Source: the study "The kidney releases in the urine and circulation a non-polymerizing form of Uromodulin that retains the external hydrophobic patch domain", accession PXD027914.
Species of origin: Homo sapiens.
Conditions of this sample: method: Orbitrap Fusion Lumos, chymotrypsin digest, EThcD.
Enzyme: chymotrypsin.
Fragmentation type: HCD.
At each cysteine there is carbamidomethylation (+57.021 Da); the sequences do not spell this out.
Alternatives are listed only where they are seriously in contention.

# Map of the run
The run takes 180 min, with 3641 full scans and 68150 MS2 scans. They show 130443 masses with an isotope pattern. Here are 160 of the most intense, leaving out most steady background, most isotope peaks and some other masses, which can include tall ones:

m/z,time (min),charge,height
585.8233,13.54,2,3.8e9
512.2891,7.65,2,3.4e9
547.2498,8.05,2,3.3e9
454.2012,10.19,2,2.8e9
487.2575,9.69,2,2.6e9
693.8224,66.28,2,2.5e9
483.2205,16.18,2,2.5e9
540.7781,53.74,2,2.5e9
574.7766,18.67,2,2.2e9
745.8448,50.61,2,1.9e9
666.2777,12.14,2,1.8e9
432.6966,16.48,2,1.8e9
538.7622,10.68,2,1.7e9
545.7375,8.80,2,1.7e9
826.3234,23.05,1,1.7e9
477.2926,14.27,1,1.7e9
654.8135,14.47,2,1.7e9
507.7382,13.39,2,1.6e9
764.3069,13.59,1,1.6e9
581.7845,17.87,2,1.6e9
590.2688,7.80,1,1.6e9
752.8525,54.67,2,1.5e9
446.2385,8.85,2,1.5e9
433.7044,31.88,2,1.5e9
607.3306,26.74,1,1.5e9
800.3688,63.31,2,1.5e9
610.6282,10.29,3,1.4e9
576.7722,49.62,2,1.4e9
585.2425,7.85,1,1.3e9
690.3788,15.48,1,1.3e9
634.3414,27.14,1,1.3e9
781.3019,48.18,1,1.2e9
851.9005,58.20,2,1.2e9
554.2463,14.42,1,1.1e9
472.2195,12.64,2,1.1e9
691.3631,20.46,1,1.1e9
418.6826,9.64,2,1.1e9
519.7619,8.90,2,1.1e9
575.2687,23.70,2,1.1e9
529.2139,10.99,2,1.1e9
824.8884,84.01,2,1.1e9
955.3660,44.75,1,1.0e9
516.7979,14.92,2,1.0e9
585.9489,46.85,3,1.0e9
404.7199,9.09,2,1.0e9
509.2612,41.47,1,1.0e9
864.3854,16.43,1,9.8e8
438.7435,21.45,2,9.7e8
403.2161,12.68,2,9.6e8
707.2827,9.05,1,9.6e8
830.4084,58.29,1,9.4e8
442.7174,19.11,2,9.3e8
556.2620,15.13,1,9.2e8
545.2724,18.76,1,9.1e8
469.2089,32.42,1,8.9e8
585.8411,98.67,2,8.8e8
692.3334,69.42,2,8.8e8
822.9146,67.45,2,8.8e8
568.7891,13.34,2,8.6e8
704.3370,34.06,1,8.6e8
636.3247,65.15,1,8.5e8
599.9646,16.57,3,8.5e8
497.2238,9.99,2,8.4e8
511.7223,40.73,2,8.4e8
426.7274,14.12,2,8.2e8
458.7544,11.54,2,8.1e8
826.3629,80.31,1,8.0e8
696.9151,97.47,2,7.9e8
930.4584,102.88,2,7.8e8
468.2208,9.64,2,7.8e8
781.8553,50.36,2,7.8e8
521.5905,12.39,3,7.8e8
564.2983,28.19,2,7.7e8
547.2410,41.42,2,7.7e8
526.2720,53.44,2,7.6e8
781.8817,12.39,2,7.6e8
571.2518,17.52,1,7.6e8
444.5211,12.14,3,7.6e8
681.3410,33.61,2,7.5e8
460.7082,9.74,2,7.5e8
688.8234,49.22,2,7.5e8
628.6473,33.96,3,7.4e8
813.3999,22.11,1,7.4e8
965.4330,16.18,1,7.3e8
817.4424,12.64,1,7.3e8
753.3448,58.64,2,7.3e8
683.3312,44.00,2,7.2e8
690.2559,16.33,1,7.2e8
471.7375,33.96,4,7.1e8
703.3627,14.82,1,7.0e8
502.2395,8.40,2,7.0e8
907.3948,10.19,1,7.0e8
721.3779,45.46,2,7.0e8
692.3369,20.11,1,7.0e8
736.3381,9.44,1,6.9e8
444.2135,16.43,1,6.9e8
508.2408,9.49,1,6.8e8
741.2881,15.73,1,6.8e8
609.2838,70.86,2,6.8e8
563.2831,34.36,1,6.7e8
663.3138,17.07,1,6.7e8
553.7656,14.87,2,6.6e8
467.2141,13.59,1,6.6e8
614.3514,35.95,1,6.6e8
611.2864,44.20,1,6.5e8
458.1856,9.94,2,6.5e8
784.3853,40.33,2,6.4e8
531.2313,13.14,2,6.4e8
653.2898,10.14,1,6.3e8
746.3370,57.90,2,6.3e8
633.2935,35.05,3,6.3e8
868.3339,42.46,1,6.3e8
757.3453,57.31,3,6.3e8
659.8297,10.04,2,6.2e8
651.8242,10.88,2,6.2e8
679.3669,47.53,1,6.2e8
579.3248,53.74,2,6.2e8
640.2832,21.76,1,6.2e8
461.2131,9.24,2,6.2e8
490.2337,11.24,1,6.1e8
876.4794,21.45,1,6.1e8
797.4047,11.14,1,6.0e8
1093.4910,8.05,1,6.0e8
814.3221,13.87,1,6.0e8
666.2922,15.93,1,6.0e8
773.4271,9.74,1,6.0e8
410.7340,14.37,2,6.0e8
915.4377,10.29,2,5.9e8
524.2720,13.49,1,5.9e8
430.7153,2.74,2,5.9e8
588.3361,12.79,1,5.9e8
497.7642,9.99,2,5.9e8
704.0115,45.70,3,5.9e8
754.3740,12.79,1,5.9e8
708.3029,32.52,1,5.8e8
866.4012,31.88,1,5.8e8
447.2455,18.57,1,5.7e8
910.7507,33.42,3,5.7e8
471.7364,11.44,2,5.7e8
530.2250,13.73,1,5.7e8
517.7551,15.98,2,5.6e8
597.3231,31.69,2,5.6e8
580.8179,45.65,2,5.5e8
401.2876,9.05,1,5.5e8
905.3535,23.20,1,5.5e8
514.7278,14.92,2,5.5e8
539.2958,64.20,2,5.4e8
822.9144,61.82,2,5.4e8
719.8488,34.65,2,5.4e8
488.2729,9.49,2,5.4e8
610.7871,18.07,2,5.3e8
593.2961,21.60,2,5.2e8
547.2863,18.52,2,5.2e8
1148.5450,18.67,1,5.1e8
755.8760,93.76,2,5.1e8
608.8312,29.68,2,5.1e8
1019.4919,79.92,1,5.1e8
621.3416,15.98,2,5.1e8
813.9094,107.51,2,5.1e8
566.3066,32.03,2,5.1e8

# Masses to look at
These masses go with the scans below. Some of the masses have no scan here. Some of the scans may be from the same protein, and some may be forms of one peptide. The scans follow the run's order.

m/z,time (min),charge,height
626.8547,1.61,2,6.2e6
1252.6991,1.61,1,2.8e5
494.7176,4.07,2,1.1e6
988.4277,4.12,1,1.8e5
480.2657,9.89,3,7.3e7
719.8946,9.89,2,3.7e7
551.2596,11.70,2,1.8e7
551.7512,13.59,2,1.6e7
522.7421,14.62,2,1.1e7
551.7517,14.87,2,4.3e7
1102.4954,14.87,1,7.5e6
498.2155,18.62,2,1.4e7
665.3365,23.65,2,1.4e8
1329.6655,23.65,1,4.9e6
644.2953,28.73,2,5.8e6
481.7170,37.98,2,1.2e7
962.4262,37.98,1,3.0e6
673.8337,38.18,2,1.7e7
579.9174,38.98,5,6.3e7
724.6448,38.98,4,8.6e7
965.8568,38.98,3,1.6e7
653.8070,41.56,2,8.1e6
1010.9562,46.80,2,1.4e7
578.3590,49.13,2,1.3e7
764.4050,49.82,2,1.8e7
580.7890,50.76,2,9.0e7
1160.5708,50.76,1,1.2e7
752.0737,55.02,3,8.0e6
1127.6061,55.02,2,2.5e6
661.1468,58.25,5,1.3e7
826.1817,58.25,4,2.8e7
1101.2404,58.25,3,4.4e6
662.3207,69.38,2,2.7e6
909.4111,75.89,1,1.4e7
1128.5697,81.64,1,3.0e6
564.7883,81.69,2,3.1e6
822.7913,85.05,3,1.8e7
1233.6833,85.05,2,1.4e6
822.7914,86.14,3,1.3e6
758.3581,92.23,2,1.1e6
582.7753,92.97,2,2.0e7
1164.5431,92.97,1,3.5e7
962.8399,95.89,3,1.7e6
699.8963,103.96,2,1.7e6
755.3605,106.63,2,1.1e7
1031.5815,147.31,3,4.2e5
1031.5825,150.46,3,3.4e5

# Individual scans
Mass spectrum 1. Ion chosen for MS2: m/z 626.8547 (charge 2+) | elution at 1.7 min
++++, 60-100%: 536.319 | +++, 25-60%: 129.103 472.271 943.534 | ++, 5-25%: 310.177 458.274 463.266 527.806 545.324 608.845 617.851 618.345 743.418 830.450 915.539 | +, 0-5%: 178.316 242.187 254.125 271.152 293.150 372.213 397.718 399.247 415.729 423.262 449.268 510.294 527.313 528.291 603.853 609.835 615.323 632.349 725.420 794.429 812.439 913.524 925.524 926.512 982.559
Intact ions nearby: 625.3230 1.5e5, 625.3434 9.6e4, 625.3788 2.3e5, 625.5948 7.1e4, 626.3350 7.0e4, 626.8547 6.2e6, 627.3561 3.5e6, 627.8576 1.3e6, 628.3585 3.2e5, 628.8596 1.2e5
Fragment annotation: 310.177 [y2 +KY], 423.262 [y3 +I], 510.294 [y4 +S], 725.420 [y6 +SK], 982.559 [y8 +KE], 271.152 [b2 +NR], 399.247 [b3 +K], 528.291 [b4 +E], 615.323 [b5 +S], 743.418 [b6 +K], 372.213 [b6++], 830.450 [b7 +S], 415.729 [b7++], 943.534 [b8 +I], 472.271 [b8++], 536.319 [b9++ +K], 293.150 [y2-NH3], 254.125 [b2-NH3], 812.439 [b7-H2O], 925.524 [b8-H2O], 926.512 [b8-NH3], 463.266 [b8-H2O++], 527.313 [b9-H2O++], 527.806 [b9-NH3++], 915.539 [a8], 617.851 [p-H2O++], 618.345 [p-NH3++], 242.187 [int IK]
Putative peptide: NRKESKSIKY (confident)
Protein: Polymeric immunoglobulin receptor (PIGR, P01833)

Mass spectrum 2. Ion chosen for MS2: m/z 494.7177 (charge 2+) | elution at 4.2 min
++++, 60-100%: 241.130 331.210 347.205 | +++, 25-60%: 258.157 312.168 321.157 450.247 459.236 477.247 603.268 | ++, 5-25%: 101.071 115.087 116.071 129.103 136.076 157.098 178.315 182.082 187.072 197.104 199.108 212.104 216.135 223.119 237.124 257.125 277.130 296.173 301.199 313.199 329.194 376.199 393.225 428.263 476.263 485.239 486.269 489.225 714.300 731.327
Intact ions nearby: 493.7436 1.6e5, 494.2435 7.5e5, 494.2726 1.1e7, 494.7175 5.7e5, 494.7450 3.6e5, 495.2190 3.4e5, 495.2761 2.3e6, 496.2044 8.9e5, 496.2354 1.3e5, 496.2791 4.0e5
Fragment annotation: 116.071 [y1 +P], 489.225 [y4 +GRC], 603.268 [y5 +N], 731.327 [y6 +Q], 187.072 [b2 +EG], 714.300 [y6-NH3], 101.071 [imm Q]
Putative peptide: EGAQNGRCP (probable)
Protein: Polymeric immunoglobulin receptor (PIGR, P01833)

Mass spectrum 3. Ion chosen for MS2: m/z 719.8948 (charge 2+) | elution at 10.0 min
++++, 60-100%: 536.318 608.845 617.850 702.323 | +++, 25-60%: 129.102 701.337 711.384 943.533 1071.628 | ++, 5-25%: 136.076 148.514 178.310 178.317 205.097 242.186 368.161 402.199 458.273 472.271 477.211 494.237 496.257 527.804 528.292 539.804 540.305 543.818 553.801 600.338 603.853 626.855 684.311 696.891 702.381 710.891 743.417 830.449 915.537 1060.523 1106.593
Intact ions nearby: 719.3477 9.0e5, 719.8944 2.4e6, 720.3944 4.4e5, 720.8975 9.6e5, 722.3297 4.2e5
Compared with scan 1, this peptide measures about 186.08 Da heavier. Shared peaks include that scan's b4, b6, b7, b8, b8++ and b9++. Moved by the same mass: scan 1's y2 to 496.257 (y3 here).
Fragment annotation: 205.097 [y1 +W], 368.161 [y2 +Y], 496.257 [y3 +K], 528.292 [b4], 743.417 [b6 +SK], 830.449 [b7 +S], 943.533 [b8 +I], 472.271 [b8++], 1071.628 [b9 +K], 536.318 [b9++], 617.850 [b10++ +Y], 527.804 [b9-NH3++], 608.845 [b10-H2O++], 915.537 [a8], 710.891 [p-H2O++], 711.384 [p-NH3++], 242.186 [int IK], 136.076 [imm Y]
Putative peptide: NRKESKSIKYW (confident)
Protein: Polymeric immunoglobulin receptor (PIGR, P01833)

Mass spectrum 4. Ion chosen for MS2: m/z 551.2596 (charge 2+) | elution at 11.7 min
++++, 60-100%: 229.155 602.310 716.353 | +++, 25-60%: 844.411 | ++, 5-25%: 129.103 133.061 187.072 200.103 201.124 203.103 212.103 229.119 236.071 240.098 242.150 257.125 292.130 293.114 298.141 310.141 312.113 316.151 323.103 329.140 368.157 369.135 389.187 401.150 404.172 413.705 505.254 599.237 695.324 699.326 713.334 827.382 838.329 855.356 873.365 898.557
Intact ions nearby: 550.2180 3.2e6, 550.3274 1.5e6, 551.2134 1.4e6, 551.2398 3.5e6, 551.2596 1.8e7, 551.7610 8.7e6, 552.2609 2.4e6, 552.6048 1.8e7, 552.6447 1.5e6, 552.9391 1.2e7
Compared with scan 2, this peptide measures about 113.08 Da heavier. The peaks in common include that scan's b2. Moved by the same mass: that scan's y1 to 229.155 (y2 here), y4 to 602.310 (y5 here), y5 to 716.353 (y6 here), y6 to 844.411 (y7 here).
Fragment annotation: 229.155 [y2 +PL], 389.187 [y3 +C], 602.310 [y5 +GR], 716.353 [y6 +N], 844.411 [y7 +Q], 187.072 [b2 +EG], 713.334 [b7], 873.365 [b8 +C], 699.326 [y6-NH3], 827.382 [y7-NH3], 240.098 [b3-H2O], 368.157 [b4-H2O], 695.324 [b7-H2O], 855.356 [b8-H2O], 200.103 [int AQ], 257.125 [int GAQ]
Putative peptide: EGAQNGRCPL (confident)
Protein: Polymeric immunoglobulin receptor (PIGR, P01833)

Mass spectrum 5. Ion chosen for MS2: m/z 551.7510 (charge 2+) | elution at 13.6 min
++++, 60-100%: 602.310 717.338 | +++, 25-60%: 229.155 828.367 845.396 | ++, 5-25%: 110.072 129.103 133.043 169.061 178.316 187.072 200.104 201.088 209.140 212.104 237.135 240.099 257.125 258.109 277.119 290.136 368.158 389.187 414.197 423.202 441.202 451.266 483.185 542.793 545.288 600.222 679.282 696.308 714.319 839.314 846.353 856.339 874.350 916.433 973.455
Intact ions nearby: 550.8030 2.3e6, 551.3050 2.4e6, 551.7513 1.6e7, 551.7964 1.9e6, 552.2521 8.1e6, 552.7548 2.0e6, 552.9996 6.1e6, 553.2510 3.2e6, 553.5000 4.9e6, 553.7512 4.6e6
Against scan 4, this peptide measures about 0.98 Da heavier. Shared peaks include that scan's b2, y2, y3 and y5. Shifted by that mass: that scan's b7 to 714.319, b8 to 874.350, y6 to 717.338, y7 to 845.396.
Fragment annotation: 229.155 [y2 +PL], 389.187 [y3 +C], 545.288 [y4 +R], 602.310 [y5 +G], 717.338 [y6 +N[Deamidated]], 845.396 [y7 +Q], 423.202 [y7++], 916.433 [y8 +A], 973.455 [y9 +G], 187.072 [b2 +EG], 258.109 [b3 +A], 714.319 [b7], 874.350 [b8 +C], 828.367 [y7-NH3], 169.061 [b2-H2O], 240.099 [b3-H2O], 368.158 [b4-H2O], 483.185 [b5-H2O], 696.308 [b7-H2O], 856.339 [b8-H2O], 846.353 [a8], 200.104 [int AQ], 257.125 [int GAQ], 133.043 [imm C(cam)]
Putative peptide: EGAQN[Deamidated]GRCPL (confident)
Protein: Polymeric immunoglobulin receptor (PIGR, P01833)

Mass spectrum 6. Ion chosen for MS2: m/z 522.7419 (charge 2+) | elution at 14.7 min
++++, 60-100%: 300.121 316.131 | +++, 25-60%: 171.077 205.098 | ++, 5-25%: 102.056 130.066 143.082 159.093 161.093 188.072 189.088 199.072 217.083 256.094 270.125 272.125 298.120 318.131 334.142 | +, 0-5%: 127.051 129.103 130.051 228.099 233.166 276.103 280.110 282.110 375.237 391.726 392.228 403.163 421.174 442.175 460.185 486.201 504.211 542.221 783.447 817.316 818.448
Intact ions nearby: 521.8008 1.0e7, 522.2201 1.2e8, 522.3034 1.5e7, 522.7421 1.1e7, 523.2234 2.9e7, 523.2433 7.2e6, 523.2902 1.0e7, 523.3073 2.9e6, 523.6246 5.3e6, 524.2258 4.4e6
Fragment annotation: nothing assigned
Putative peptide: unassigned

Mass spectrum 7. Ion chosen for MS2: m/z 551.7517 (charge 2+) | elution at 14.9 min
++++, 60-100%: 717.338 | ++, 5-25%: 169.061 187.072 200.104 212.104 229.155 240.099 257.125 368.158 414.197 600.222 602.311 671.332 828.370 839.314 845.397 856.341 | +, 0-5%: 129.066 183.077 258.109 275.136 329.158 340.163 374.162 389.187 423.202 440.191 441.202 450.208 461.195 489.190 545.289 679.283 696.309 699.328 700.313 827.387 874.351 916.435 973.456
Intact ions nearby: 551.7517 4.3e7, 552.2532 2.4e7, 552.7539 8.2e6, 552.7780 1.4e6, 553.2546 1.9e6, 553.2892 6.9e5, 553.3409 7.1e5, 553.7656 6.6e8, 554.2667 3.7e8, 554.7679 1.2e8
Same precursor as scan 5. Shared peaks include scan 5's y3, y4, y5, y6, y7, y7++, y8 and y9.
Fragment annotation: 229.155 [y2 +PL], 389.187 [y3 +C], 545.289 [y4 +R], 602.311 [y5 +G], 717.338 [y6 +N[Deamidated]], 845.397 [y7 +Q], 423.202 [y7++], 916.435 [y8 +A], 973.456 [y9 +G], 187.072 [b2 +EG], 258.109 [b3 +A], 874.351 [b8], 700.313 [y6-NH3], 828.370 [y7-NH3], 450.208 [y8-NH3++], 169.061 [b2-H2O], 240.099 [b3-H2O], 368.158 [b4-H2O], 696.309 [b7-H2O], 856.341 [b8-H2O], 129.066 [int GA], 200.104 [int AQ], 257.125 [int GAQ], 329.158 [int N[Deamidated]GR], 374.162 [int GRC], 414.197 [int RCP], 489.190 [int N[Deamidated]GRC]
Putative peptide: EGAQN[Deamidated]GRCPL (confident)
Protein: Polymeric immunoglobulin receptor (PIGR, P01833)

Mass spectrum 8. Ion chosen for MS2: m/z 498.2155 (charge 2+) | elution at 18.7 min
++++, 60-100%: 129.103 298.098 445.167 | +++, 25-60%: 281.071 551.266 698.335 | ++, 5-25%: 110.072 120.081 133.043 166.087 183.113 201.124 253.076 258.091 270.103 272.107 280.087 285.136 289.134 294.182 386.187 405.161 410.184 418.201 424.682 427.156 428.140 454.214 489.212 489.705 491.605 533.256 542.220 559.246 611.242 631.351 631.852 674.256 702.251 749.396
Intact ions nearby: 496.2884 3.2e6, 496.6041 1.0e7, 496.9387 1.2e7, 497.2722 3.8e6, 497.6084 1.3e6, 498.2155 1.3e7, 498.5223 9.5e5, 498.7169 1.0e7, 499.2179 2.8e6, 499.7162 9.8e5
Fragment annotation: 166.087 [y1 +F], 294.182 [y2 +K], 454.214 [y3 +C], 551.266 [y4 +P], 698.335 [y5 +F], 418.201 [y6++ +H], 298.098 [b2 +CH], 445.167 [b3 +F], 542.220 [b4 +P], 702.251 [b5 +C], 533.256 [y4-H2O], 280.087 [b2-H2O], 427.156 [b3-H2O], 133.043 [a1], 270.103 [a2], 674.256 [a5], 489.212 [p-H2O++], 489.705 [p-NH3++], 258.091 [int PC], 285.136 [int HF], 289.134 [int CK], 386.187 [int PCK], 405.161 [int FPC], 110.072 [imm H], 120.081 [imm F]
Putative peptide: CHFPCKF (confident)
Protein: Polymeric immunoglobulin receptor (PIGR, P01833)

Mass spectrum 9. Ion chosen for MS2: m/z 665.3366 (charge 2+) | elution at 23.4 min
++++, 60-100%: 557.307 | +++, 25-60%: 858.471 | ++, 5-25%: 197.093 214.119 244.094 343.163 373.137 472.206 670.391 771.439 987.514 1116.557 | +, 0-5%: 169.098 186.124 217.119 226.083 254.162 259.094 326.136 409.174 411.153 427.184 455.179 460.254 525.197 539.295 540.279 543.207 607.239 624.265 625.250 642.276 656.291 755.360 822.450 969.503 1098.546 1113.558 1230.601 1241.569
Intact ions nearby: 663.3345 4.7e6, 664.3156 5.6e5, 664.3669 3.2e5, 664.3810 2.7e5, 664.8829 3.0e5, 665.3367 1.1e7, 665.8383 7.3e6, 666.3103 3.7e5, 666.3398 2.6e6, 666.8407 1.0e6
Fragment annotation: 217.119 [y2 +PT], 460.254 [y4 +RS], 557.307 [y5 +P], 670.391 [y6 +I], 771.439 [y7 +T], 858.471 [y8 +S], 987.514 [y9 +E], 1116.557 [y10 +E], 1230.601 [y11 +N], 214.119 [b2 +VN], 343.163 [b3 +E], 472.206 [b4 +E], 1113.558 [b10], 539.295 [y5-H2O], 540.279 [y5-NH3], 969.503 [y9-H2O], 1098.546 [y10-H2O], 197.093 [b2-NH3], 326.136 [b3-NH3], 455.179 [b4-NH3], 642.276 [b6-H2O], 755.360 [b7-H2O], 186.124 [a2], 226.083 [int NE-H2O], 244.094 [int NE], 254.162 [int PR], 259.094 [int EE], 373.137 [int NEE]
Putative peptide: VNEESTIPRSPT (confident)
Protein: Polymeric immunoglobulin receptor (PIGR, P01833)

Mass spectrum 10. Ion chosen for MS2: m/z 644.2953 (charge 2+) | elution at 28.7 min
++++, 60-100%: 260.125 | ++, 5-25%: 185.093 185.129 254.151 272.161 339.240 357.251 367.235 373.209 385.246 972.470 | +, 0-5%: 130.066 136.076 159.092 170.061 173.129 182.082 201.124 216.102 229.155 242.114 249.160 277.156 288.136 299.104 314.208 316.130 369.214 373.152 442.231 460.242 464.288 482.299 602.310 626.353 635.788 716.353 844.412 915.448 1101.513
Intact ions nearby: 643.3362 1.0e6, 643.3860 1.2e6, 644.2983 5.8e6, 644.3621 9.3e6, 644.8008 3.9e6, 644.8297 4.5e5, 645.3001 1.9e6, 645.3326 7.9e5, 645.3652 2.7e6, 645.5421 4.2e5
Against scan 4, the neutral mass is about 186.07 Da heavier. Recurring here: that scan's y2, y5, y6 and y7. Shifted by that mass: scan 4's b2 to 373.152 (b3 here).
Fragment annotation: 229.155 [y2 +PL], 602.310 [y5 +GRC], 716.353 [y6 +N], 844.412 [y7 +Q], 915.448 [y8 +A], 972.470 [y9 +G], 1101.513 [y10 +E], 316.130 [b2 +WE], 373.152 [b3 +G], 288.136 [a2], 635.788 [p-NH3++], 159.092 [imm W]
Putative peptide: WEGAQNGRCPL (probable)
Protein: Polymeric immunoglobulin receptor (PIGR, P01833)

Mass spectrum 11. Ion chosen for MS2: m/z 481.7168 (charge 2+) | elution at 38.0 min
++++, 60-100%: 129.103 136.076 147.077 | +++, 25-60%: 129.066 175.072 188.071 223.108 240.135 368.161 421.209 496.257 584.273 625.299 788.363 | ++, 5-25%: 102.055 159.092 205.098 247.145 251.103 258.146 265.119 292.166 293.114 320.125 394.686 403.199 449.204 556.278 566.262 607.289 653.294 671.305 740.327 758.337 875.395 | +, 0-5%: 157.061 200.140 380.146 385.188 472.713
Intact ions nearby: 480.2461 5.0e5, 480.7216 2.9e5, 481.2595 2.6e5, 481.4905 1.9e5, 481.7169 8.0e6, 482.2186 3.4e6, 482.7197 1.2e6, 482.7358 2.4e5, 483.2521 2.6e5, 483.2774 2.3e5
Fragment annotation: 205.098 [y1 +W], 368.161 [y2 +Y], 496.257 [y3 +K], 625.299 [y4 +E], 788.363 [y5 +Y], 394.686 [y5++], 875.395 [y6 +S], 175.072 [b2 +SS], 758.337 [b6], 607.289 [y4-H2O], 157.061 [b2-H2O], 320.125 [b3-H2O], 740.327 [b6-H2O], 147.077 [a2], 472.713 [p-H2O++], 223.108 [int SY-CO], 240.135 [int EK-H2O], 251.103 [int SY], 258.146 [int EK], 265.119 [int YE-CO], 292.166 [int KY], 293.114 [int YE], 380.146 [int SYE], 403.199 [int YEK-H2O], 421.209 [int YEK], 584.273 [int YEKY], 102.055 [imm E], 136.076 [imm Y], 159.092 [imm W]
Putative peptide: SSYEKYW (confident)
Protein: Polymeric immunoglobulin receptor (PIGR, P01833)

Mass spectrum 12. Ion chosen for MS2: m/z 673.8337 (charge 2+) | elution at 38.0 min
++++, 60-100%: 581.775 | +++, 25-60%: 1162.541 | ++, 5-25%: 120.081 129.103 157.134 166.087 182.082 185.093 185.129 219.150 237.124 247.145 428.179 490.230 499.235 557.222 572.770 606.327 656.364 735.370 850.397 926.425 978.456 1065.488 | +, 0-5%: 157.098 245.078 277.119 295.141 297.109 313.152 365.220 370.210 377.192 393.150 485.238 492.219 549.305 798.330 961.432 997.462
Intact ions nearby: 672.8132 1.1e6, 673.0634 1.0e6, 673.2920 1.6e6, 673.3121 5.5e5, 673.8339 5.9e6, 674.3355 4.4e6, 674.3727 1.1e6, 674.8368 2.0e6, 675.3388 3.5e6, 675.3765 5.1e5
Fragment annotation: 166.087 [y1 +F], 237.124 [y2 +A], 365.220 [y3 +K], 549.305 [y5 +PS], 606.327 [y6 +G], 735.370 [y7 +E], 850.397 [y8 +D], 978.456 [y9 +Q], 1065.488 [y10 +S], 1162.541 [y11 +P], 581.775 [y11++], 185.129 [b2 +AL], 961.432 [y9-NH3], 572.770 [y11-H2O++], 157.134 [a2], 157.098 [int PS-CO], 185.093 [int PS], 245.078 [int DE], 295.141 [int PSQ-H2O], 313.152 [int PSQ], 370.210 [int GPSK], 428.179 [int PSQD], 557.222 [int PSQDE], 120.081 [imm F]
Putative peptide: ALPSQDEGPSKAF (confident)
Protein: Polymeric immunoglobulin receptor (PIGR, P01833)

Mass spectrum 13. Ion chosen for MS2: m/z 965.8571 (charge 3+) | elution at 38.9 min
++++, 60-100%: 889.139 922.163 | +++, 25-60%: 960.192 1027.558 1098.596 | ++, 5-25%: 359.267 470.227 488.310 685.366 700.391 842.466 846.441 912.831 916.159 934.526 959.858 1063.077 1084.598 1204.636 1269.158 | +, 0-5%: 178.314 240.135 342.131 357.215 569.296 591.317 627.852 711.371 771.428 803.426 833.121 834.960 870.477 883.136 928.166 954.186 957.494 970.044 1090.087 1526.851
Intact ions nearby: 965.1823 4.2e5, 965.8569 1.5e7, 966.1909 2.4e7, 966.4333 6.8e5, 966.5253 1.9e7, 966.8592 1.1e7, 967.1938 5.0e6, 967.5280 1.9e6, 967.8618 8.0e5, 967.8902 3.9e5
Fragment annotation: 359.267 [y3 +KVL], 488.310 [y4 +E], 700.391 [y6 +PD], 771.428 [y7 +A], 842.466 [y8 +A], 957.494 [y9 +D], 1526.851 [y15], 1098.596 [b11], 627.852 [b12++ +R], 685.366 [b13++ +D], 834.960 [b16++ +VSL], 870.477 [b17++ +A], 934.526 [b18++ +K], 970.044 [b19++ +A], 1027.558 [b20++ +D], 1063.077 [b21++ +A], 1204.636 [b24++ +APD], 1269.158 [b25++ +E], 1090.087 [b22-NH3++], 959.858 [p-H2O+++], 960.192 [p-NH3+++], 240.135 [int AAP], 342.131 [int PDE], 357.215 [int EKV], 470.227 [int PDEK], 569.296 [int PDEKV]
Putative peptide: VAVEERKAAGSRDVSLAKADAAPDEKVL (probable)
Protein: Polymeric immunoglobulin receptor (PIGR, P01833)

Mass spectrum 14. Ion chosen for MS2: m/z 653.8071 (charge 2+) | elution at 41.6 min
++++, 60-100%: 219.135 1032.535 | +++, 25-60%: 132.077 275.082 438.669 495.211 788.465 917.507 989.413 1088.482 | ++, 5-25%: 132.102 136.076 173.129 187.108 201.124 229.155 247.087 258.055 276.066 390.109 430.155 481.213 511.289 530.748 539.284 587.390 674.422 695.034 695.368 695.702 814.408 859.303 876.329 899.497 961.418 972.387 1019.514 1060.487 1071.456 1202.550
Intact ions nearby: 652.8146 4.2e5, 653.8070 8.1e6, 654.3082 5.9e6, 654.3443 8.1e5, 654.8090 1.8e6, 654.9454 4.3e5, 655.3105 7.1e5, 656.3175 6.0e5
Fragment annotation: 132.102 [y1 +L], 219.135 [y2 +S], 587.390 [y5 +RLV], 674.422 [y6 +S], 788.465 [y7 +N], 917.507 [y8 +E], 1032.535 [y9 +D], 275.082 [b2 +NC], 390.109 [b3 +D], 876.329 [b7], 438.669 [b7++], 989.413 [b8 +L], 495.211 [b8++], 1088.482 [b9 +V], 201.124 [y2-H2O], 899.497 [y8-H2O], 258.055 [b2-NH3], 859.303 [b7-NH3], 430.155 [b7-NH3++], 972.387 [b8-NH3], 1071.456 [b9-NH3], 247.087 [a2], 961.418 [a8], 1060.487 [a9], 187.108 [int VS], 276.066 [int CD]
Putative peptide: NCDENSRLVSL (confident)
Protein: Polymeric immunoglobulin receptor (PIGR, P01833)

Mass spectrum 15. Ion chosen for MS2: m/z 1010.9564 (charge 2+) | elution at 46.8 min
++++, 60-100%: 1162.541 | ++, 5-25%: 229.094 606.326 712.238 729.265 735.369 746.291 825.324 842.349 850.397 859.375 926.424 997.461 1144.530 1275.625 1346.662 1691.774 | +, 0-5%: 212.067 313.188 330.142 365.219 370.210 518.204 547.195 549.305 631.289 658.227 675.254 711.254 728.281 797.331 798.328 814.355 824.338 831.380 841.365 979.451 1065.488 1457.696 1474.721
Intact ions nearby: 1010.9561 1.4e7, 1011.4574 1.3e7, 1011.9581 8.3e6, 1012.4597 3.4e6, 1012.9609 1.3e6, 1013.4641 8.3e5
Against scan 12, this peptide measures about 674.25 Da heavier. The peaks in common include that scan's y3, y5, y6, y7, y8, y10 and y11. Shifted by that mass: scan 12's b2 to 859.375 (b8 here).
Fragment annotation: 365.219 [y3 +KAF], 549.305 [y5 +PS], 606.326 [y6 +G], 735.369 [y7 +E], 850.397 [y8 +D], 1065.488 [y10 +SQ], 1162.541 [y11 +P], 1275.625 [y12 +L], 1346.662 [y13 +A], 1474.721 [y14 +Q], 1691.774 [y16 +GC], 229.094 [b2 +NN], 330.142 [b3 +T], 547.195 [b5 +GC], 675.254 [b6 +Q], 746.291 [b7 +A], 859.375 [b8 +L], 1144.530 [y11-H2O], 1457.696 [y14-NH3], 212.067 [b2-NH3], 658.227 [b6-NH3], 728.281 [b7-H2O], 729.265 [b7-NH3], 841.365 [b8-H2O], 842.349 [b8-NH3], 831.380 [a8], 313.188 [int QAL], 370.210 [int GPSK]
Putative peptide: NNTGCQALPSQDEGPSKAF (confident)
Protein: Polymeric immunoglobulin receptor (PIGR, P01833)

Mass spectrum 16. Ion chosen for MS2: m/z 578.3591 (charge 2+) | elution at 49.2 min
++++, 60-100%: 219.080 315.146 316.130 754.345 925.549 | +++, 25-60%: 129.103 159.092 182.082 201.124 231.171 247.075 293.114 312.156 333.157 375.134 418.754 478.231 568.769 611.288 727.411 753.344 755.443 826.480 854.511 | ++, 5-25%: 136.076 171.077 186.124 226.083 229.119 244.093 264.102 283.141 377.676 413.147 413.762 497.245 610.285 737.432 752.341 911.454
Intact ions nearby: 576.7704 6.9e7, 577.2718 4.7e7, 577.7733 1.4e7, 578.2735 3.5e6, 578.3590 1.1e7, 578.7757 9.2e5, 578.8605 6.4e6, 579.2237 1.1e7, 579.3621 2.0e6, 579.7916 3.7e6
Fragment annotation: 231.171 [y2 +VL], 755.443 [b9], 854.511 [b10 +V], 925.549 [b11 +A], 737.432 [b9-H2O], 418.754 [b10-H2O++]
Putative peptide: VVKGVAGGSVAVL (likely)
Protein: Polymeric immunoglobulin receptor (PIGR, P01833), if the peptide is right

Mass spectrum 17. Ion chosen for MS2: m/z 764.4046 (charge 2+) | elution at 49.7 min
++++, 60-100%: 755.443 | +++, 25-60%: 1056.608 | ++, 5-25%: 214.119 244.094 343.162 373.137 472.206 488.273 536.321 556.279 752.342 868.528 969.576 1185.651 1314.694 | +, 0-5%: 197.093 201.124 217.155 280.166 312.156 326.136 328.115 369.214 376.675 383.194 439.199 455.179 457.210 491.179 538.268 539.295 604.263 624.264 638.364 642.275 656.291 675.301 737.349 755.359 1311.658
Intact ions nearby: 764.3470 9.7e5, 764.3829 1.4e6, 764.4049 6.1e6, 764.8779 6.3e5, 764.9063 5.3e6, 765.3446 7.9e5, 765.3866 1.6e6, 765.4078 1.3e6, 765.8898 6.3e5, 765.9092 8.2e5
Against scan 9, this peptide measures about 198.14 Da heavier. Recurring here: that scan's b2, b3 and b4. Shifted by that mass: scan 9's y5 to 755.443 (y7 here), y6 to 868.528 (y8 here), y7 to 969.576 (y9 here), y8 to 1056.608 (y10 here), y9 to 1185.651 (y11 here).
Fragment annotation: 217.155 [y2 +VV], 755.443 [y7], 868.528 [y8 +I], 969.576 [y9 +T], 1056.608 [y10 +S], 1185.651 [y11 +E], 1314.694 [y12 +E], 214.119 [b2 +VN], 343.162 [b3 +E], 472.206 [b4 +E], 1311.658 [b12], 197.093 [b2-NH3], 326.136 [b3-NH3], 455.179 [b4-NH3], 642.275 [b6-H2O], 755.359 [b7-H2O], 201.124 [int TV], 244.094 [int NE], 373.137 [int NEE], 539.295 [int PRSPT], 638.364 [int PRSPTV]
Putative peptide: VNEESTIPRSPTVV (confident)
Protein: Polymeric immunoglobulin receptor (PIGR, P01833)

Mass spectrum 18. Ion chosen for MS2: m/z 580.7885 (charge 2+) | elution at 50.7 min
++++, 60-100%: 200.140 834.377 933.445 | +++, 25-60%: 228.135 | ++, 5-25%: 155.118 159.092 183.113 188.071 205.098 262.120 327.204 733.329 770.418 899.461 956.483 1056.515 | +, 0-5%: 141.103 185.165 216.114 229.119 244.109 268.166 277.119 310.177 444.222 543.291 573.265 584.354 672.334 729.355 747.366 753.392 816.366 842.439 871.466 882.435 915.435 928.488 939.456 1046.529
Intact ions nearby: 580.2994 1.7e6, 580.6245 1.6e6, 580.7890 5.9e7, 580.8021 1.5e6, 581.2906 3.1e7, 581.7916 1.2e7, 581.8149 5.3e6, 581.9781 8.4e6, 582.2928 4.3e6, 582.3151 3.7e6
Fragment annotation: 205.098 [y1 +W], 262.120 [y2 +G], 733.329 [y6], 834.377 [y7 +T], 933.445 [y8 +V], 1046.529 [y9 +L], 228.135 [b2 +NL], 327.204 [b3 +V], 584.354 [b5 +TR], 770.418 [b7 +AD], 899.461 [b8 +E], 956.483 [b9 +G], 244.109 [y2-H2O], 816.366 [y7-H2O], 915.435 [y8-H2O], 310.177 [b3-NH3], 753.392 [b7-NH3], 882.435 [b8-NH3], 939.456 [b9-NH3], 200.140 [a2], 871.466 [a8], 928.488 [a9], 444.222 [int TRAD], 159.092 [imm W]
Putative peptide: NLVTRADEGW (confident)
Protein: Polymeric immunoglobulin receptor (PIGR, P01833)

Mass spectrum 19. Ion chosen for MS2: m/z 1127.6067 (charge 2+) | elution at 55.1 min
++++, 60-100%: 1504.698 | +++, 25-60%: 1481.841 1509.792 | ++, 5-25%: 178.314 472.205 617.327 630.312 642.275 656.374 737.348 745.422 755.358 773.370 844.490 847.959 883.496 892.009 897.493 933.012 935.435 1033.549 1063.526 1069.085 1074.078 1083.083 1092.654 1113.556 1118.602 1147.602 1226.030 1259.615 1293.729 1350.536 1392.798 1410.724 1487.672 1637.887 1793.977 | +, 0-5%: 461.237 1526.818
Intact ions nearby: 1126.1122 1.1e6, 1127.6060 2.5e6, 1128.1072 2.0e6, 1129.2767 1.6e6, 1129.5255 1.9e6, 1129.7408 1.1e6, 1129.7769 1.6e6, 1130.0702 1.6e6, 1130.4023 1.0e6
Compared with scan 9, the neutral mass is about 924.54 Da heavier. Recurring here: scan 9's b4 and b10. Moved by the same mass: scan 9's y5 to 1481.841 (y16 here).
Fragment annotation: 461.237 [y6], 617.327 [y8 +GV], 745.422 [y9 +K], 844.490 [y10 +V], 1481.841 [y16], 892.009 [y19++ +STI], 472.205 [b4], 773.370 [b7 +STI], 1113.556 [b10 +PRS], 1410.724 [b13 +PTV], 1509.792 [b14 +V], 1637.887 [b15 +K], 847.959 [b16++ +G], 1793.977 [b17 +V], 897.493 [b17++], 933.012 [b18++ +A], 1033.549 [b21++ +GGS], 1083.083 [b22++ +V], 883.496 [y19-NH3++], 642.275 [b6-H2O], 755.358 [b7-H2O], 1074.078 [b22-H2O++], 1118.602 [p-H2O++]
Putative peptide: VNEESTIPRSPTVVKGVAGGSVA (confident)
Protein: Polymeric immunoglobulin receptor (PIGR, P01833)

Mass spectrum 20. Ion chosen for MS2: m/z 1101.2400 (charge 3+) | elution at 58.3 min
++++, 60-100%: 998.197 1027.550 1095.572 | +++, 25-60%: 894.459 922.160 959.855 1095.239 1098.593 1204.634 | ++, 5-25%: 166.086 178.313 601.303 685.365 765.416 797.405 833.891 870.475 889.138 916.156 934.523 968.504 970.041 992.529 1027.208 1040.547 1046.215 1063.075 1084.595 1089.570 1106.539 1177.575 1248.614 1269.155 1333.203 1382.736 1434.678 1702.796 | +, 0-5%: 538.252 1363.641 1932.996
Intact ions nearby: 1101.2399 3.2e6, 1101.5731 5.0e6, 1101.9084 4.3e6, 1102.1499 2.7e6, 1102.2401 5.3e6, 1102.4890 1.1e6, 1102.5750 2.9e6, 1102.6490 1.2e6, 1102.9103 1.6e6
Against scan 13, the neutral mass is about 406.15 Da heavier. Shared peaks include scan 13's b13++, b17++, b18++, b19++, b20++, b21++, b24++ and b25++. Shifted by that mass: that scan's y3 to 765.416 (y7 here), y4 to 894.459 (y8 here), y6 to 1106.539 (y10 here), y7 to 1177.575 (y11 here), y8 to 1248.614 (y12 here).
Fragment annotation: 166.086 [y1 +F], 538.252 [y5], 765.416 [y7 +KV], 894.459 [y8 +E], 1106.539 [y10 +PD], 1177.575 [y11 +A], 1248.614 [y12 +A], 1363.641 [y13 +D], 1434.678 [y14 +A], 1932.996 [y19], 1098.593 [b11], 685.365 [b13++ +RD], 870.475 [b17++], 934.523 [b18++ +K], 970.041 [b19++ +A], 1027.550 [b20++ +D], 1063.075 [b21++ +A], 1204.634 [b24++ +APD], 1269.155 [b25++ +E], 1333.203 [b26++ +K], 1382.736 [b27++ +V], 1095.239 [p-H2O+++], 1095.572 [p-NH3+++]
Putative peptide: VAVEERKAAGSRDVSLAKADAAPDEKVLDSGF (probable)
Protein: Polymeric immunoglobulin receptor (PIGR, P01833)

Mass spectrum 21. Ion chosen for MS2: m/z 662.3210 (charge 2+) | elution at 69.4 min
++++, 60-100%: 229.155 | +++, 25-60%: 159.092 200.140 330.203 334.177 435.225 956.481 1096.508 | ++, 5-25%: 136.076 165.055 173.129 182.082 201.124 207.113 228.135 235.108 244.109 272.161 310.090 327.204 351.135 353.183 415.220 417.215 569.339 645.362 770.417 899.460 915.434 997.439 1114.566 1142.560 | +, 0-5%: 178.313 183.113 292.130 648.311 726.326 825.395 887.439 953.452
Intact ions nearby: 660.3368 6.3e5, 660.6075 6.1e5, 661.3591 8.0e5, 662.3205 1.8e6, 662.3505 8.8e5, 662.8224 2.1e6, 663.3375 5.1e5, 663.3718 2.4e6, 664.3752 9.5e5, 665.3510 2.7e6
Compared with scan 18, the neutral mass is about 163.07 Da heavier. The peaks in common include scan 18's b2, b3, b7, b8 and b9. Shifted by that mass: scan 18's y7 to 997.439 (y8 here), y8 to 1096.508 (y9 here).
Fragment annotation: 182.082 [y1 +Y], 997.439 [y8], 1096.508 [y9 +V], 228.135 [b2 +NL], 327.204 [b3 +V], 770.417 [b7], 899.460 [b8 +E], 956.481 [b9 +G], 1142.560 [b10 +W], 200.140 [a2], 1114.566 [a10], 136.076 [imm Y], 159.092 [imm W]
Putative peptide: NLVTRADEGWY (confident)
Protein: Polymeric immunoglobulin receptor (PIGR, P01833)

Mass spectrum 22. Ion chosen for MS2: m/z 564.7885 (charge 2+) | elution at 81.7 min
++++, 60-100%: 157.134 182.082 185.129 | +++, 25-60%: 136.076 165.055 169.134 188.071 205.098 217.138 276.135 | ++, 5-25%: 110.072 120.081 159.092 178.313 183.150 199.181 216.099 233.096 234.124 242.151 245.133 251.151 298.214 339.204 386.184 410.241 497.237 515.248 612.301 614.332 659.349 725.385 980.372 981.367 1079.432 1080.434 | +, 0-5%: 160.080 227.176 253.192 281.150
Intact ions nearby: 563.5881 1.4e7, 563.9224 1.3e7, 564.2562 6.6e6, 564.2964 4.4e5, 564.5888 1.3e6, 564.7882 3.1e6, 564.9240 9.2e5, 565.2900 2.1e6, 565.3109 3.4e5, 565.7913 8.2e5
Fragment annotation: 205.098 [y1 +W], 276.135 [y2 +A], 614.332 [y5 +PIQ], 242.151 [b2 +LQ], 515.248 [b5 +EGS], 612.301 [b6 +P], 725.385 [b7 +I], 386.184 [y3-H2O], 497.237 [b5-H2O], 159.092 [imm W]
Putative peptide: LQEGSPIQAW (confident)
Protein: Polymeric immunoglobulin receptor (PIGR, P01833)

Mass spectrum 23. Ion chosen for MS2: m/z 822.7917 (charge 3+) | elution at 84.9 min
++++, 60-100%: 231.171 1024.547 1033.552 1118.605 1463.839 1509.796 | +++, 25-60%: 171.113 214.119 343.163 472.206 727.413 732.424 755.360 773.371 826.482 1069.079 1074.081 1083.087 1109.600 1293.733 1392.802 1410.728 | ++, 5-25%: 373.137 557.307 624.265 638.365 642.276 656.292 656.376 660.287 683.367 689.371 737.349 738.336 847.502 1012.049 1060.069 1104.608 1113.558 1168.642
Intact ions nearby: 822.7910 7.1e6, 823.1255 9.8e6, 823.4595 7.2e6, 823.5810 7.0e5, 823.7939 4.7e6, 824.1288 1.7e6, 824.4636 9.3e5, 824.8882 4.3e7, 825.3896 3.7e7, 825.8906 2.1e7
Against scan 19, the neutral mass is about 212.15 Da heavier. The peaks in common include that scan's b4, b7, b10, b13, b14, b21++ and b22++.
Fragment annotation: 231.171 [y2 +VL], 847.502 [y18++], 214.119 [b2 +VN], 343.163 [b3 +E], 472.206 [b4 +E], 660.287 [b6 +ST], 773.371 [b7 +I], 1113.558 [b10 +PRS], 1410.728 [b13 +PTV], 1509.796 [b14 +V], 1033.552 [b21++], 1083.087 [b22++ +V], 1118.605 [b23++ +A], 642.276 [b6-H2O], 755.360 [b7-H2O], 1024.547 [b21-H2O++], 1074.081 [b22-H2O++], 1109.600 [b23-H2O++], 171.113 [int VA], 373.137 [int NEE], 638.365 [int PRSPTV]
Putative peptide: VNEESTIPRSPTVVKGVAGGSVAVL (probable)
Protein: Polymeric immunoglobulin receptor (PIGR, P01833)

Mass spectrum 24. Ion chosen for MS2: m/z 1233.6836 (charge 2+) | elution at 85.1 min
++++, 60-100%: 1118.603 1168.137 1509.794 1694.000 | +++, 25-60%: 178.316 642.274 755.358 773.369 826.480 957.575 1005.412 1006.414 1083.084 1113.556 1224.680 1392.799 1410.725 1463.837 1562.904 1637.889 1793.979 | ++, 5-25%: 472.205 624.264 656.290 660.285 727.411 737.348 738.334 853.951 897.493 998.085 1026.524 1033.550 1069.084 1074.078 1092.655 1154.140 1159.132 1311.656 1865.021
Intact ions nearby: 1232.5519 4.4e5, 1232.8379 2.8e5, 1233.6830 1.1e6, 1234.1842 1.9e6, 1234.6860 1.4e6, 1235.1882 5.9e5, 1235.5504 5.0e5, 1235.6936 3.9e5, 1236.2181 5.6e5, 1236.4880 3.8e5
The same neutral mass as scan 23, in a different charge state and at about the same time. Recurring here: that scan's b6, b7, b10, b13, b14, b21++, b22++ and b23++.
Fragment annotation: 957.575 [y11], 1694.000 [y18], 998.085 [y21++ +STI], 472.205 [b4], 660.285 [b6 +ST], 773.369 [b7 +I], 1026.524 [b9 +PR], 1113.556 [b10 +S], 1311.656 [b12 +PT], 1410.725 [b13 +V], 1509.794 [b14 +V], 1637.889 [b15 +K], 1793.979 [b17 +GV], 897.493 [b17++], 1865.021 [b18 +A], 1033.550 [b21++ +GGS], 1083.084 [b22++ +V], 1118.603 [b23++ +A], 1168.137 [b24++ +V], 642.274 [b6-H2O], 755.358 [b7-H2O], 1074.078 [b22-H2O++], 1159.132 [b24-H2O++], 1224.680 [p-H2O++]
Putative peptide: VNEESTIPRSPTVVKGVAGGSVAVL (confident)
Protein: Polymeric immunoglobulin receptor (PIGR, P01833)

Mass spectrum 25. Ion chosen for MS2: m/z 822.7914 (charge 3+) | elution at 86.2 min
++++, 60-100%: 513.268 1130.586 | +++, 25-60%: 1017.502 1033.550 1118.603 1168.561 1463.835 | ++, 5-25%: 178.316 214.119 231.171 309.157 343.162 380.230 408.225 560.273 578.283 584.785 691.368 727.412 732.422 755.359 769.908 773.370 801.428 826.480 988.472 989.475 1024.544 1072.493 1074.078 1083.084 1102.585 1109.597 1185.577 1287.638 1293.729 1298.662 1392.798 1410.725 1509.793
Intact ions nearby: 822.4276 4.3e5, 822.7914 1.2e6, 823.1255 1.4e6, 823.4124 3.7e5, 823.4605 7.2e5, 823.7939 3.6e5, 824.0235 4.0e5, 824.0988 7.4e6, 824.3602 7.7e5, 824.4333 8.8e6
The same neutral mass as scan 24, in a different charge state. Shared peaks include that scan's b7, b13, b14, b21++, b22++ and b23++.
Fragment annotation: 231.171 [y2 +VL], 214.119 [b2 +VN], 343.162 [b3 +E], 773.370 [b7], 1410.725 [b13], 1509.793 [b14 +V], 1033.550 [b21++], 1083.084 [b22++ +V], 1118.603 [b23++ +A], 755.359 [b7-H2O], 1024.544 [b21-H2O++], 1074.078 [b22-H2O++], 1109.597 [b23-H2O++]
Putative peptide: VNEESTIPRSPTVVKGVAGGSVAVL (probable)
Protein: Polymeric immunoglobulin receptor (PIGR, P01833)

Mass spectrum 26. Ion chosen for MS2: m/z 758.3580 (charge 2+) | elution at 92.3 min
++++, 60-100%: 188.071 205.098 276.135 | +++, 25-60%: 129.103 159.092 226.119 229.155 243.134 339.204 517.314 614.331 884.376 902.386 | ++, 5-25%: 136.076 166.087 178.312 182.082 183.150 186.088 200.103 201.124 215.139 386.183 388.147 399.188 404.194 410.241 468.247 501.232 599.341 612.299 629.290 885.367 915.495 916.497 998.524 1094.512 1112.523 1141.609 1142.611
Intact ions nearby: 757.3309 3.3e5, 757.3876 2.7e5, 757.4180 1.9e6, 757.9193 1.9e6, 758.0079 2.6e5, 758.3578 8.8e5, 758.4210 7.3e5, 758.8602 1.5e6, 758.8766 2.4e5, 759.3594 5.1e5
Relative to scan 22, the neutral mass is about 387.14 Da heavier. The peaks in common include that scan's y1, y2 and y5. Shifted by that mass: scan 22's b2 to 629.290 (b6 here), b5 to 902.386 (b9 here), b7 to 1112.523 (b11 here).
Fragment annotation: 205.098 [y1 +W], 276.135 [y2 +A], 404.194 [y3 +Q], 614.331 [y5 +PI], 388.147 [b4], 501.232 [b5 +L], 629.290 [b6 +Q], 902.386 [b9 +EGS], 1112.523 [b11 +PI], 386.183 [y3-H2O], 884.376 [b9-H2O], 885.367 [b9-NH3], 1094.512 [b11-H2O], 186.088 [int GQ], 200.103 [int QA], 339.204 [int PIQ], 410.241 [int PIQA], 159.092 [imm W]
Putative peptide: SDGQLQEGSPIQAW (confident)
Protein: Polymeric immunoglobulin receptor (PIGR, P01833)

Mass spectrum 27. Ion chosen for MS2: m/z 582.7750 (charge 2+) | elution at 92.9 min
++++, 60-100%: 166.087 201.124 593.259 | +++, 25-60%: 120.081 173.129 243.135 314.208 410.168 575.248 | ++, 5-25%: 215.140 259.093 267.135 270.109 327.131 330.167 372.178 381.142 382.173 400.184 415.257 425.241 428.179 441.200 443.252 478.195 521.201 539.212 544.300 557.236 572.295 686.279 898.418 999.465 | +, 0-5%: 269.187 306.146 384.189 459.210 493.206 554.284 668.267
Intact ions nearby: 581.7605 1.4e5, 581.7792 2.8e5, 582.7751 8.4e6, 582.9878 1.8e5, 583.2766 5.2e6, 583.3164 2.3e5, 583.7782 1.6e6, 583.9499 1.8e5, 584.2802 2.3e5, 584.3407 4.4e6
Fragment annotation: 166.087 [y1 +F], 267.135 [y2 +T], 593.259 [y6], 201.124 [b2 +SL], 314.208 [b3 +L], 443.252 [b4 +E], 572.295 [b5 +E], 898.418 [b9], 999.465 [b10 +T], 306.146 [y3-H2O], 478.195 [y5-H2O], 575.248 [y6-H2O], 425.241 [b4-H2O], 554.284 [b5-H2O], 173.129 [a2], 415.257 [a4], 544.300 [a5], 215.140 [int LE-CO], 243.135 [int LE], 259.093 [int EE], 270.109 [int PGN[Deamidated]], 327.131 [int PGN[Deamidated]G], 372.178 [int LEE], 428.179 [int PGN[Deamidated]GT], 120.081 [imm F]
Putative peptide: SLLEEPGN[Deamidated]GTF (probable)
Protein: Polymeric immunoglobulin receptor (PIGR, P01833)

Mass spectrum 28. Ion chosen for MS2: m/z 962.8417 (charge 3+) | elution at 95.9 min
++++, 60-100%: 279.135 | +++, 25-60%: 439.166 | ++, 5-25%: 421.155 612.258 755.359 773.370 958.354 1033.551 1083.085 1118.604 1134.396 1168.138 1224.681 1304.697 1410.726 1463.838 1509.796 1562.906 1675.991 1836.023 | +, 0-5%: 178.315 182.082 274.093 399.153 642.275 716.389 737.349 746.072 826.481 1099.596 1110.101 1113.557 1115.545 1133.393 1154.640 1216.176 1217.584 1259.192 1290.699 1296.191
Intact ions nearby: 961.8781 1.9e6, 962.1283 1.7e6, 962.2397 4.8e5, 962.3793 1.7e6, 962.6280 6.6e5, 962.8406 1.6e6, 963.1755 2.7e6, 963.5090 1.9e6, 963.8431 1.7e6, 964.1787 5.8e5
Relative to scan 23, this peptide measures about 420.15 Da heavier. The peaks in common include that scan's b7, b10, b13, b14, b21++, b22++ and b23++.
Fragment annotation: 182.082 [y1 +Y], 279.135 [y2 +P], 439.166 [y3 +C], 773.370 [b7], 1113.557 [b10 +PRS], 1410.726 [b13 +PTV], 1509.796 [b14 +V], 1033.551 [b21++], 1083.085 [b22++ +V], 1118.604 [b23++ +A], 1168.138 [b24++ +V], 1224.681 [b25++ +L], 1304.697 [b26++ +C], 421.155 [y3-H2O], 642.275 [b6-H2O], 755.359 [b7-H2O], 1110.101 [b23-NH3++], 1216.176 [b25-NH3++], 1296.191 [b26-NH3++]
Putative peptide: VNEESTIPRSPTVVKGVAGGSVAVLCPY (probable)
Protein: Polymeric immunoglobulin receptor (PIGR, P01833)

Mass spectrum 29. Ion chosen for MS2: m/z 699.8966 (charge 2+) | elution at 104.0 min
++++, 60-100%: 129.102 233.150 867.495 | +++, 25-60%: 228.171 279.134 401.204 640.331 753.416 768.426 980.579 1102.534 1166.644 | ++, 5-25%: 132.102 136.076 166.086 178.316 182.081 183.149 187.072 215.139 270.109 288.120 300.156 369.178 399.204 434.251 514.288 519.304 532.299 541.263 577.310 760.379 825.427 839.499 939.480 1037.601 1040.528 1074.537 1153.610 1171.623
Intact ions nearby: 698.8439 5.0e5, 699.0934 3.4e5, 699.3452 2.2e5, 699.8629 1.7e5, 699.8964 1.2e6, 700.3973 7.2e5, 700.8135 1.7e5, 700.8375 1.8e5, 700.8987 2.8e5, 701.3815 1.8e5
Fragment annotation: 132.102 [y1 +L], 233.150 [y2 +T], 532.299 [y5 +LGE], 1171.623 [y12], 228.171 [b2 +KV], 768.426 [b8], 867.495 [b9 +V], 434.251 [b9++], 980.579 [b10 +L], 1037.601 [b11 +G], 519.304 [b11++], 1166.644 [b12 +E], 215.139 [y2-H2O], 401.204 [y4-H2O], 514.288 [y5-H2O], 1153.610 [y12-H2O], 839.499 [a9], 187.072 [int GE], 270.109 [int PGN[Deamidated]], 288.120 [int GET], 300.156 [int LGE], 369.178 [int VPGN[Deamidated]], 541.263 [int PGN[Deamidated]VTA]
Putative peptide: KVPGN[Deamidated]VTAVLGETL (probable)
Protein: Polymeric immunoglobulin receptor (PIGR, P01833)

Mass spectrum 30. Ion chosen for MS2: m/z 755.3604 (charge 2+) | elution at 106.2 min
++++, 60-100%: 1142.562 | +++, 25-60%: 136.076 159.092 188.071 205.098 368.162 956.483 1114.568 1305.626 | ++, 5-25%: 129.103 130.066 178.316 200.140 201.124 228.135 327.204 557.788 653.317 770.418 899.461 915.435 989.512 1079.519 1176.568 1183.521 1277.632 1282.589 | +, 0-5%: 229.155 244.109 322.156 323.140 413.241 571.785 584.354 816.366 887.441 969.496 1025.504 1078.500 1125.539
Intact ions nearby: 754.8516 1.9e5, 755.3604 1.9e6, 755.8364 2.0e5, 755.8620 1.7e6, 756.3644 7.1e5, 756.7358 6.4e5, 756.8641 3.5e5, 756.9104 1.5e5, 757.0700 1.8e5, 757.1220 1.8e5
Compared with scan 21, the neutral mass is about 186.08 Da heavier. The peaks in common include that scan's b2, b3, b7, b8, b9 and b10. Shifted by that mass: that scan's y1 to 368.162 (y2 here), y8 to 1183.521 (y9 here), y9 to 1282.589 (y10 here).
Fragment annotation: 205.098 [y1 +W], 368.162 [y2 +Y], 1183.521 [y9], 1282.589 [y10 +V], 228.135 [b2 +NL], 327.204 [b3 +V], 584.354 [b5 +TR], 770.418 [b7 +AD], 899.461 [b8 +E], 956.483 [b9 +G], 1142.562 [b10 +W], 571.785 [b10++], 1305.626 [b11 +Y], 653.317 [b11++], 1125.539 [b10-NH3], 200.140 [a2], 1114.568 [a10], 1277.632 [a11], 201.124 [int VT], 244.109 [int GW], 136.076 [imm Y], 159.092 [imm W]
Putative peptide: NLVTRADEGWYW (confident)
Protein: Polymeric immunoglobulin receptor (PIGR, P01833)

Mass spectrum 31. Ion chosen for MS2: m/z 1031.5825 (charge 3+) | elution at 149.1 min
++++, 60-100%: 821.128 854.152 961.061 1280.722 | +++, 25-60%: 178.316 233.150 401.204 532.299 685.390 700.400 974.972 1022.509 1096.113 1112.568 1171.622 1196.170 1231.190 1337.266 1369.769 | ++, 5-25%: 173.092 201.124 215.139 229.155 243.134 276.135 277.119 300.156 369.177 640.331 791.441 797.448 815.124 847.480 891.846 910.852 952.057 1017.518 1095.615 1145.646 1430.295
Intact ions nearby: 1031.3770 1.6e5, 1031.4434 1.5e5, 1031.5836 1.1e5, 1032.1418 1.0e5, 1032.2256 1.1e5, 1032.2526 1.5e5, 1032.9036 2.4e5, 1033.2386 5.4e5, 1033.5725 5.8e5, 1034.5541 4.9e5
Fragment annotation: 233.150 [y2 +TL], 532.299 [y5 +LGE], 1171.622 [y12], 700.400 [b6], 1369.769 [b12], 685.390 [b12++], 847.480 [b15++ +PNL], 961.061 [b17++ +KV], 1095.615 [b20++ +PGN[Deamidated]], 1231.190 [b23++ +VTA], 1280.722 [b24++ +V], 1337.266 [b25++ +L], 1430.295 [b27++ +GE], 215.139 [y2-H2O], 401.204 [y4-H2O], 952.057 [b17-H2O++], 173.092 [int TA], 201.124 [int TV], 243.134 [int EI], 300.156 [int IEG], 369.177 [int VPGN[Deamidated]], 1096.113 [b20++ isotope]
Putative peptide: RTTVEIKIIEGEPNLKVPGN[Deamidated]VTAVLGETL at M+1 (probable)
Protein: Polymeric immunoglobulin receptor (PIGR, P01833)

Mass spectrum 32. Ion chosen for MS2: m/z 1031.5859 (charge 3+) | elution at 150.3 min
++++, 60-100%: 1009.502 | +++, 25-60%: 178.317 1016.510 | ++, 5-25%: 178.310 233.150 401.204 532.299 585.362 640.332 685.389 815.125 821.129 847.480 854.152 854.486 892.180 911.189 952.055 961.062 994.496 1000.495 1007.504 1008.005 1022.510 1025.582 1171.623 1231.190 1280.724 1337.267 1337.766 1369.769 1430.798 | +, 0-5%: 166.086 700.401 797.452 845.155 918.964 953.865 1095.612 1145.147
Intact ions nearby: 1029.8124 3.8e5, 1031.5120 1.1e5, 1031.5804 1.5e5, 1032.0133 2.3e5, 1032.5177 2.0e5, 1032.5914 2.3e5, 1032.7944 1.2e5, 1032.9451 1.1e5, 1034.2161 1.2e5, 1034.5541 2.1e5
Fragment annotation: 233.150 [y2 +TL], 532.299 [y5 +LGE], 1171.623 [y12], 700.401 [b6], 1369.769 [b12], 685.389 [b12++], 847.480 [b15++ +PNL], 961.062 [b17++ +KV], 1095.612 [b20++ +PGN[Deamidated]], 1145.147 [b21++ +V], 1231.190 [b23++ +TA], 1280.724 [b24++ +V], 1337.267 [b25++ +L], 401.204 [y4-H2O], 952.055 [b17-H2O++], 1025.582 [p-NH3+++], 1337.766 [b25++ isotope]
Putative peptide: RTTVEIKIIEGEPNLKVPGN[Deamidated]VTAVLGETL at M+1 (probable)
Protein: Polymeric immunoglobulin receptor (PIGR, P01833)

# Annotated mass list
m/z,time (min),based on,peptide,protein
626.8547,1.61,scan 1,NRKESKSIKY,PIGR
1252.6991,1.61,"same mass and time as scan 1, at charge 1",NRKESKSIKY,PIGR
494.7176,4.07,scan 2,EGAQNGRCP,PIGR
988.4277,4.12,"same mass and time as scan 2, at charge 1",EGAQNGRCP,PIGR
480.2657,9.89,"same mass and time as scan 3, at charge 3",NRKESKSIKYW,PIGR
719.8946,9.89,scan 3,NRKESKSIKYW,PIGR
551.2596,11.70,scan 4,EGAQNGRCPL,PIGR
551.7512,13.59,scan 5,EGAQN[Deamidated]GRCPL,PIGR
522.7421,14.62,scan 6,no label,-
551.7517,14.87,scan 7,EGAQN[Deamidated]GRCPL,PIGR
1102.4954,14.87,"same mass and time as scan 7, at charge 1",EGAQN[Deamidated]GRCPL,PIGR
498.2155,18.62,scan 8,CHFPCKF,PIGR
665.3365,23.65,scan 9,VNEESTIPRSPT,PIGR
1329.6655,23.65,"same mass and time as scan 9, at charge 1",VNEESTIPRSPT,PIGR
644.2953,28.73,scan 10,WEGAQNGRCPL,PIGR
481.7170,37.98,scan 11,SSYEKYW,PIGR
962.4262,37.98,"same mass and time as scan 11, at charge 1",SSYEKYW,PIGR
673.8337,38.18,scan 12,ALPSQDEGPSKAF,PIGR
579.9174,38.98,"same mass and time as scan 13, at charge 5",VAVEERKAAGSRDVSLAKADAAPDEKVL,PIGR
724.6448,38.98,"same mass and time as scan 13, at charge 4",VAVEERKAAGSRDVSLAKADAAPDEKVL,PIGR
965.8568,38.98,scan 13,VAVEERKAAGSRDVSLAKADAAPDEKVL,PIGR
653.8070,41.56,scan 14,NCDENSRLVSL,PIGR
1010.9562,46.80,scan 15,NNTGCQALPSQDEGPSKAF,PIGR
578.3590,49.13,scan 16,VVKGVAGGSVAVL (uncertain),"PIGR, if the peptide is right"
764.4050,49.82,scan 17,VNEESTIPRSPTVV,PIGR
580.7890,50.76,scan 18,NLVTRADEGW,PIGR
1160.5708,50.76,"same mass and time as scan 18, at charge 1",NLVTRADEGW,PIGR
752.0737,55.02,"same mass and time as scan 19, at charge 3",VNEESTIPRSPTVVKGVAGGSVA,PIGR
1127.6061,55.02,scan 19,VNEESTIPRSPTVVKGVAGGSVA,PIGR
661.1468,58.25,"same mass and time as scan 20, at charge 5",VAVEERKAAGSRDVSLAKADAAPDEKVLDSGF,PIGR
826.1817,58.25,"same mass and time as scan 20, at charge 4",VAVEERKAAGSRDVSLAKADAAPDEKVLDSGF,PIGR
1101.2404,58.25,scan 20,VAVEERKAAGSRDVSLAKADAAPDEKVLDSGF,PIGR
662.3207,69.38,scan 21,NLVTRADEGWY,PIGR
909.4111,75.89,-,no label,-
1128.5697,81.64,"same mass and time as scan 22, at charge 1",LQEGSPIQAW,PIGR
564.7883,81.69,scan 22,LQEGSPIQAW,PIGR
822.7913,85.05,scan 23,VNEESTIPRSPTVVKGVAGGSVAVL,PIGR
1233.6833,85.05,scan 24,VNEESTIPRSPTVVKGVAGGSVAVL,PIGR
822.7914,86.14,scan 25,VNEESTIPRSPTVVKGVAGGSVAVL,PIGR
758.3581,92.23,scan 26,SDGQLQEGSPIQAW,PIGR
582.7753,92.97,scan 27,SLLEEPGN[Deamidated]GTF,PIGR
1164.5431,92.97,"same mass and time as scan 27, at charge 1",SLLEEPGN[Deamidated]GTF,PIGR
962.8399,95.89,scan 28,VNEESTIPRSPTVVKGVAGGSVAVLCPY,PIGR
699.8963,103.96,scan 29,KVPGN[Deamidated]VTAVLGETL,PIGR
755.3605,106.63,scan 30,NLVTRADEGWYW,PIGR
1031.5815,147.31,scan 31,RTTVEIKIIEGEPNLKVPGN[Deamidated]VTAVLGETL at M+1,PIGR
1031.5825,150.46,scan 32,RTTVEIKIIEGEPNLKVPGN[Deamidated]VTAVLGETL at M+1,PIGR

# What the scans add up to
- Scans 1, 2, 3, 4, 5, 7, 8, 9, 10, 11, 12, 13, 14, 15, 17, 18, 19, 20, 21, 22, 23, 24, 25, 26, 27, 28, 29, 30, 31 and 32: 25 peptides of Polymeric immunoglobulin receptor (PIGR, P01833). These scans cover residues 329-342, 346-384, 387-397, 414-424, 450-478, 482-495, 499-517, 519-529, 532-543 and 560-591 of its 764 residues. Scan 16 may belong here too.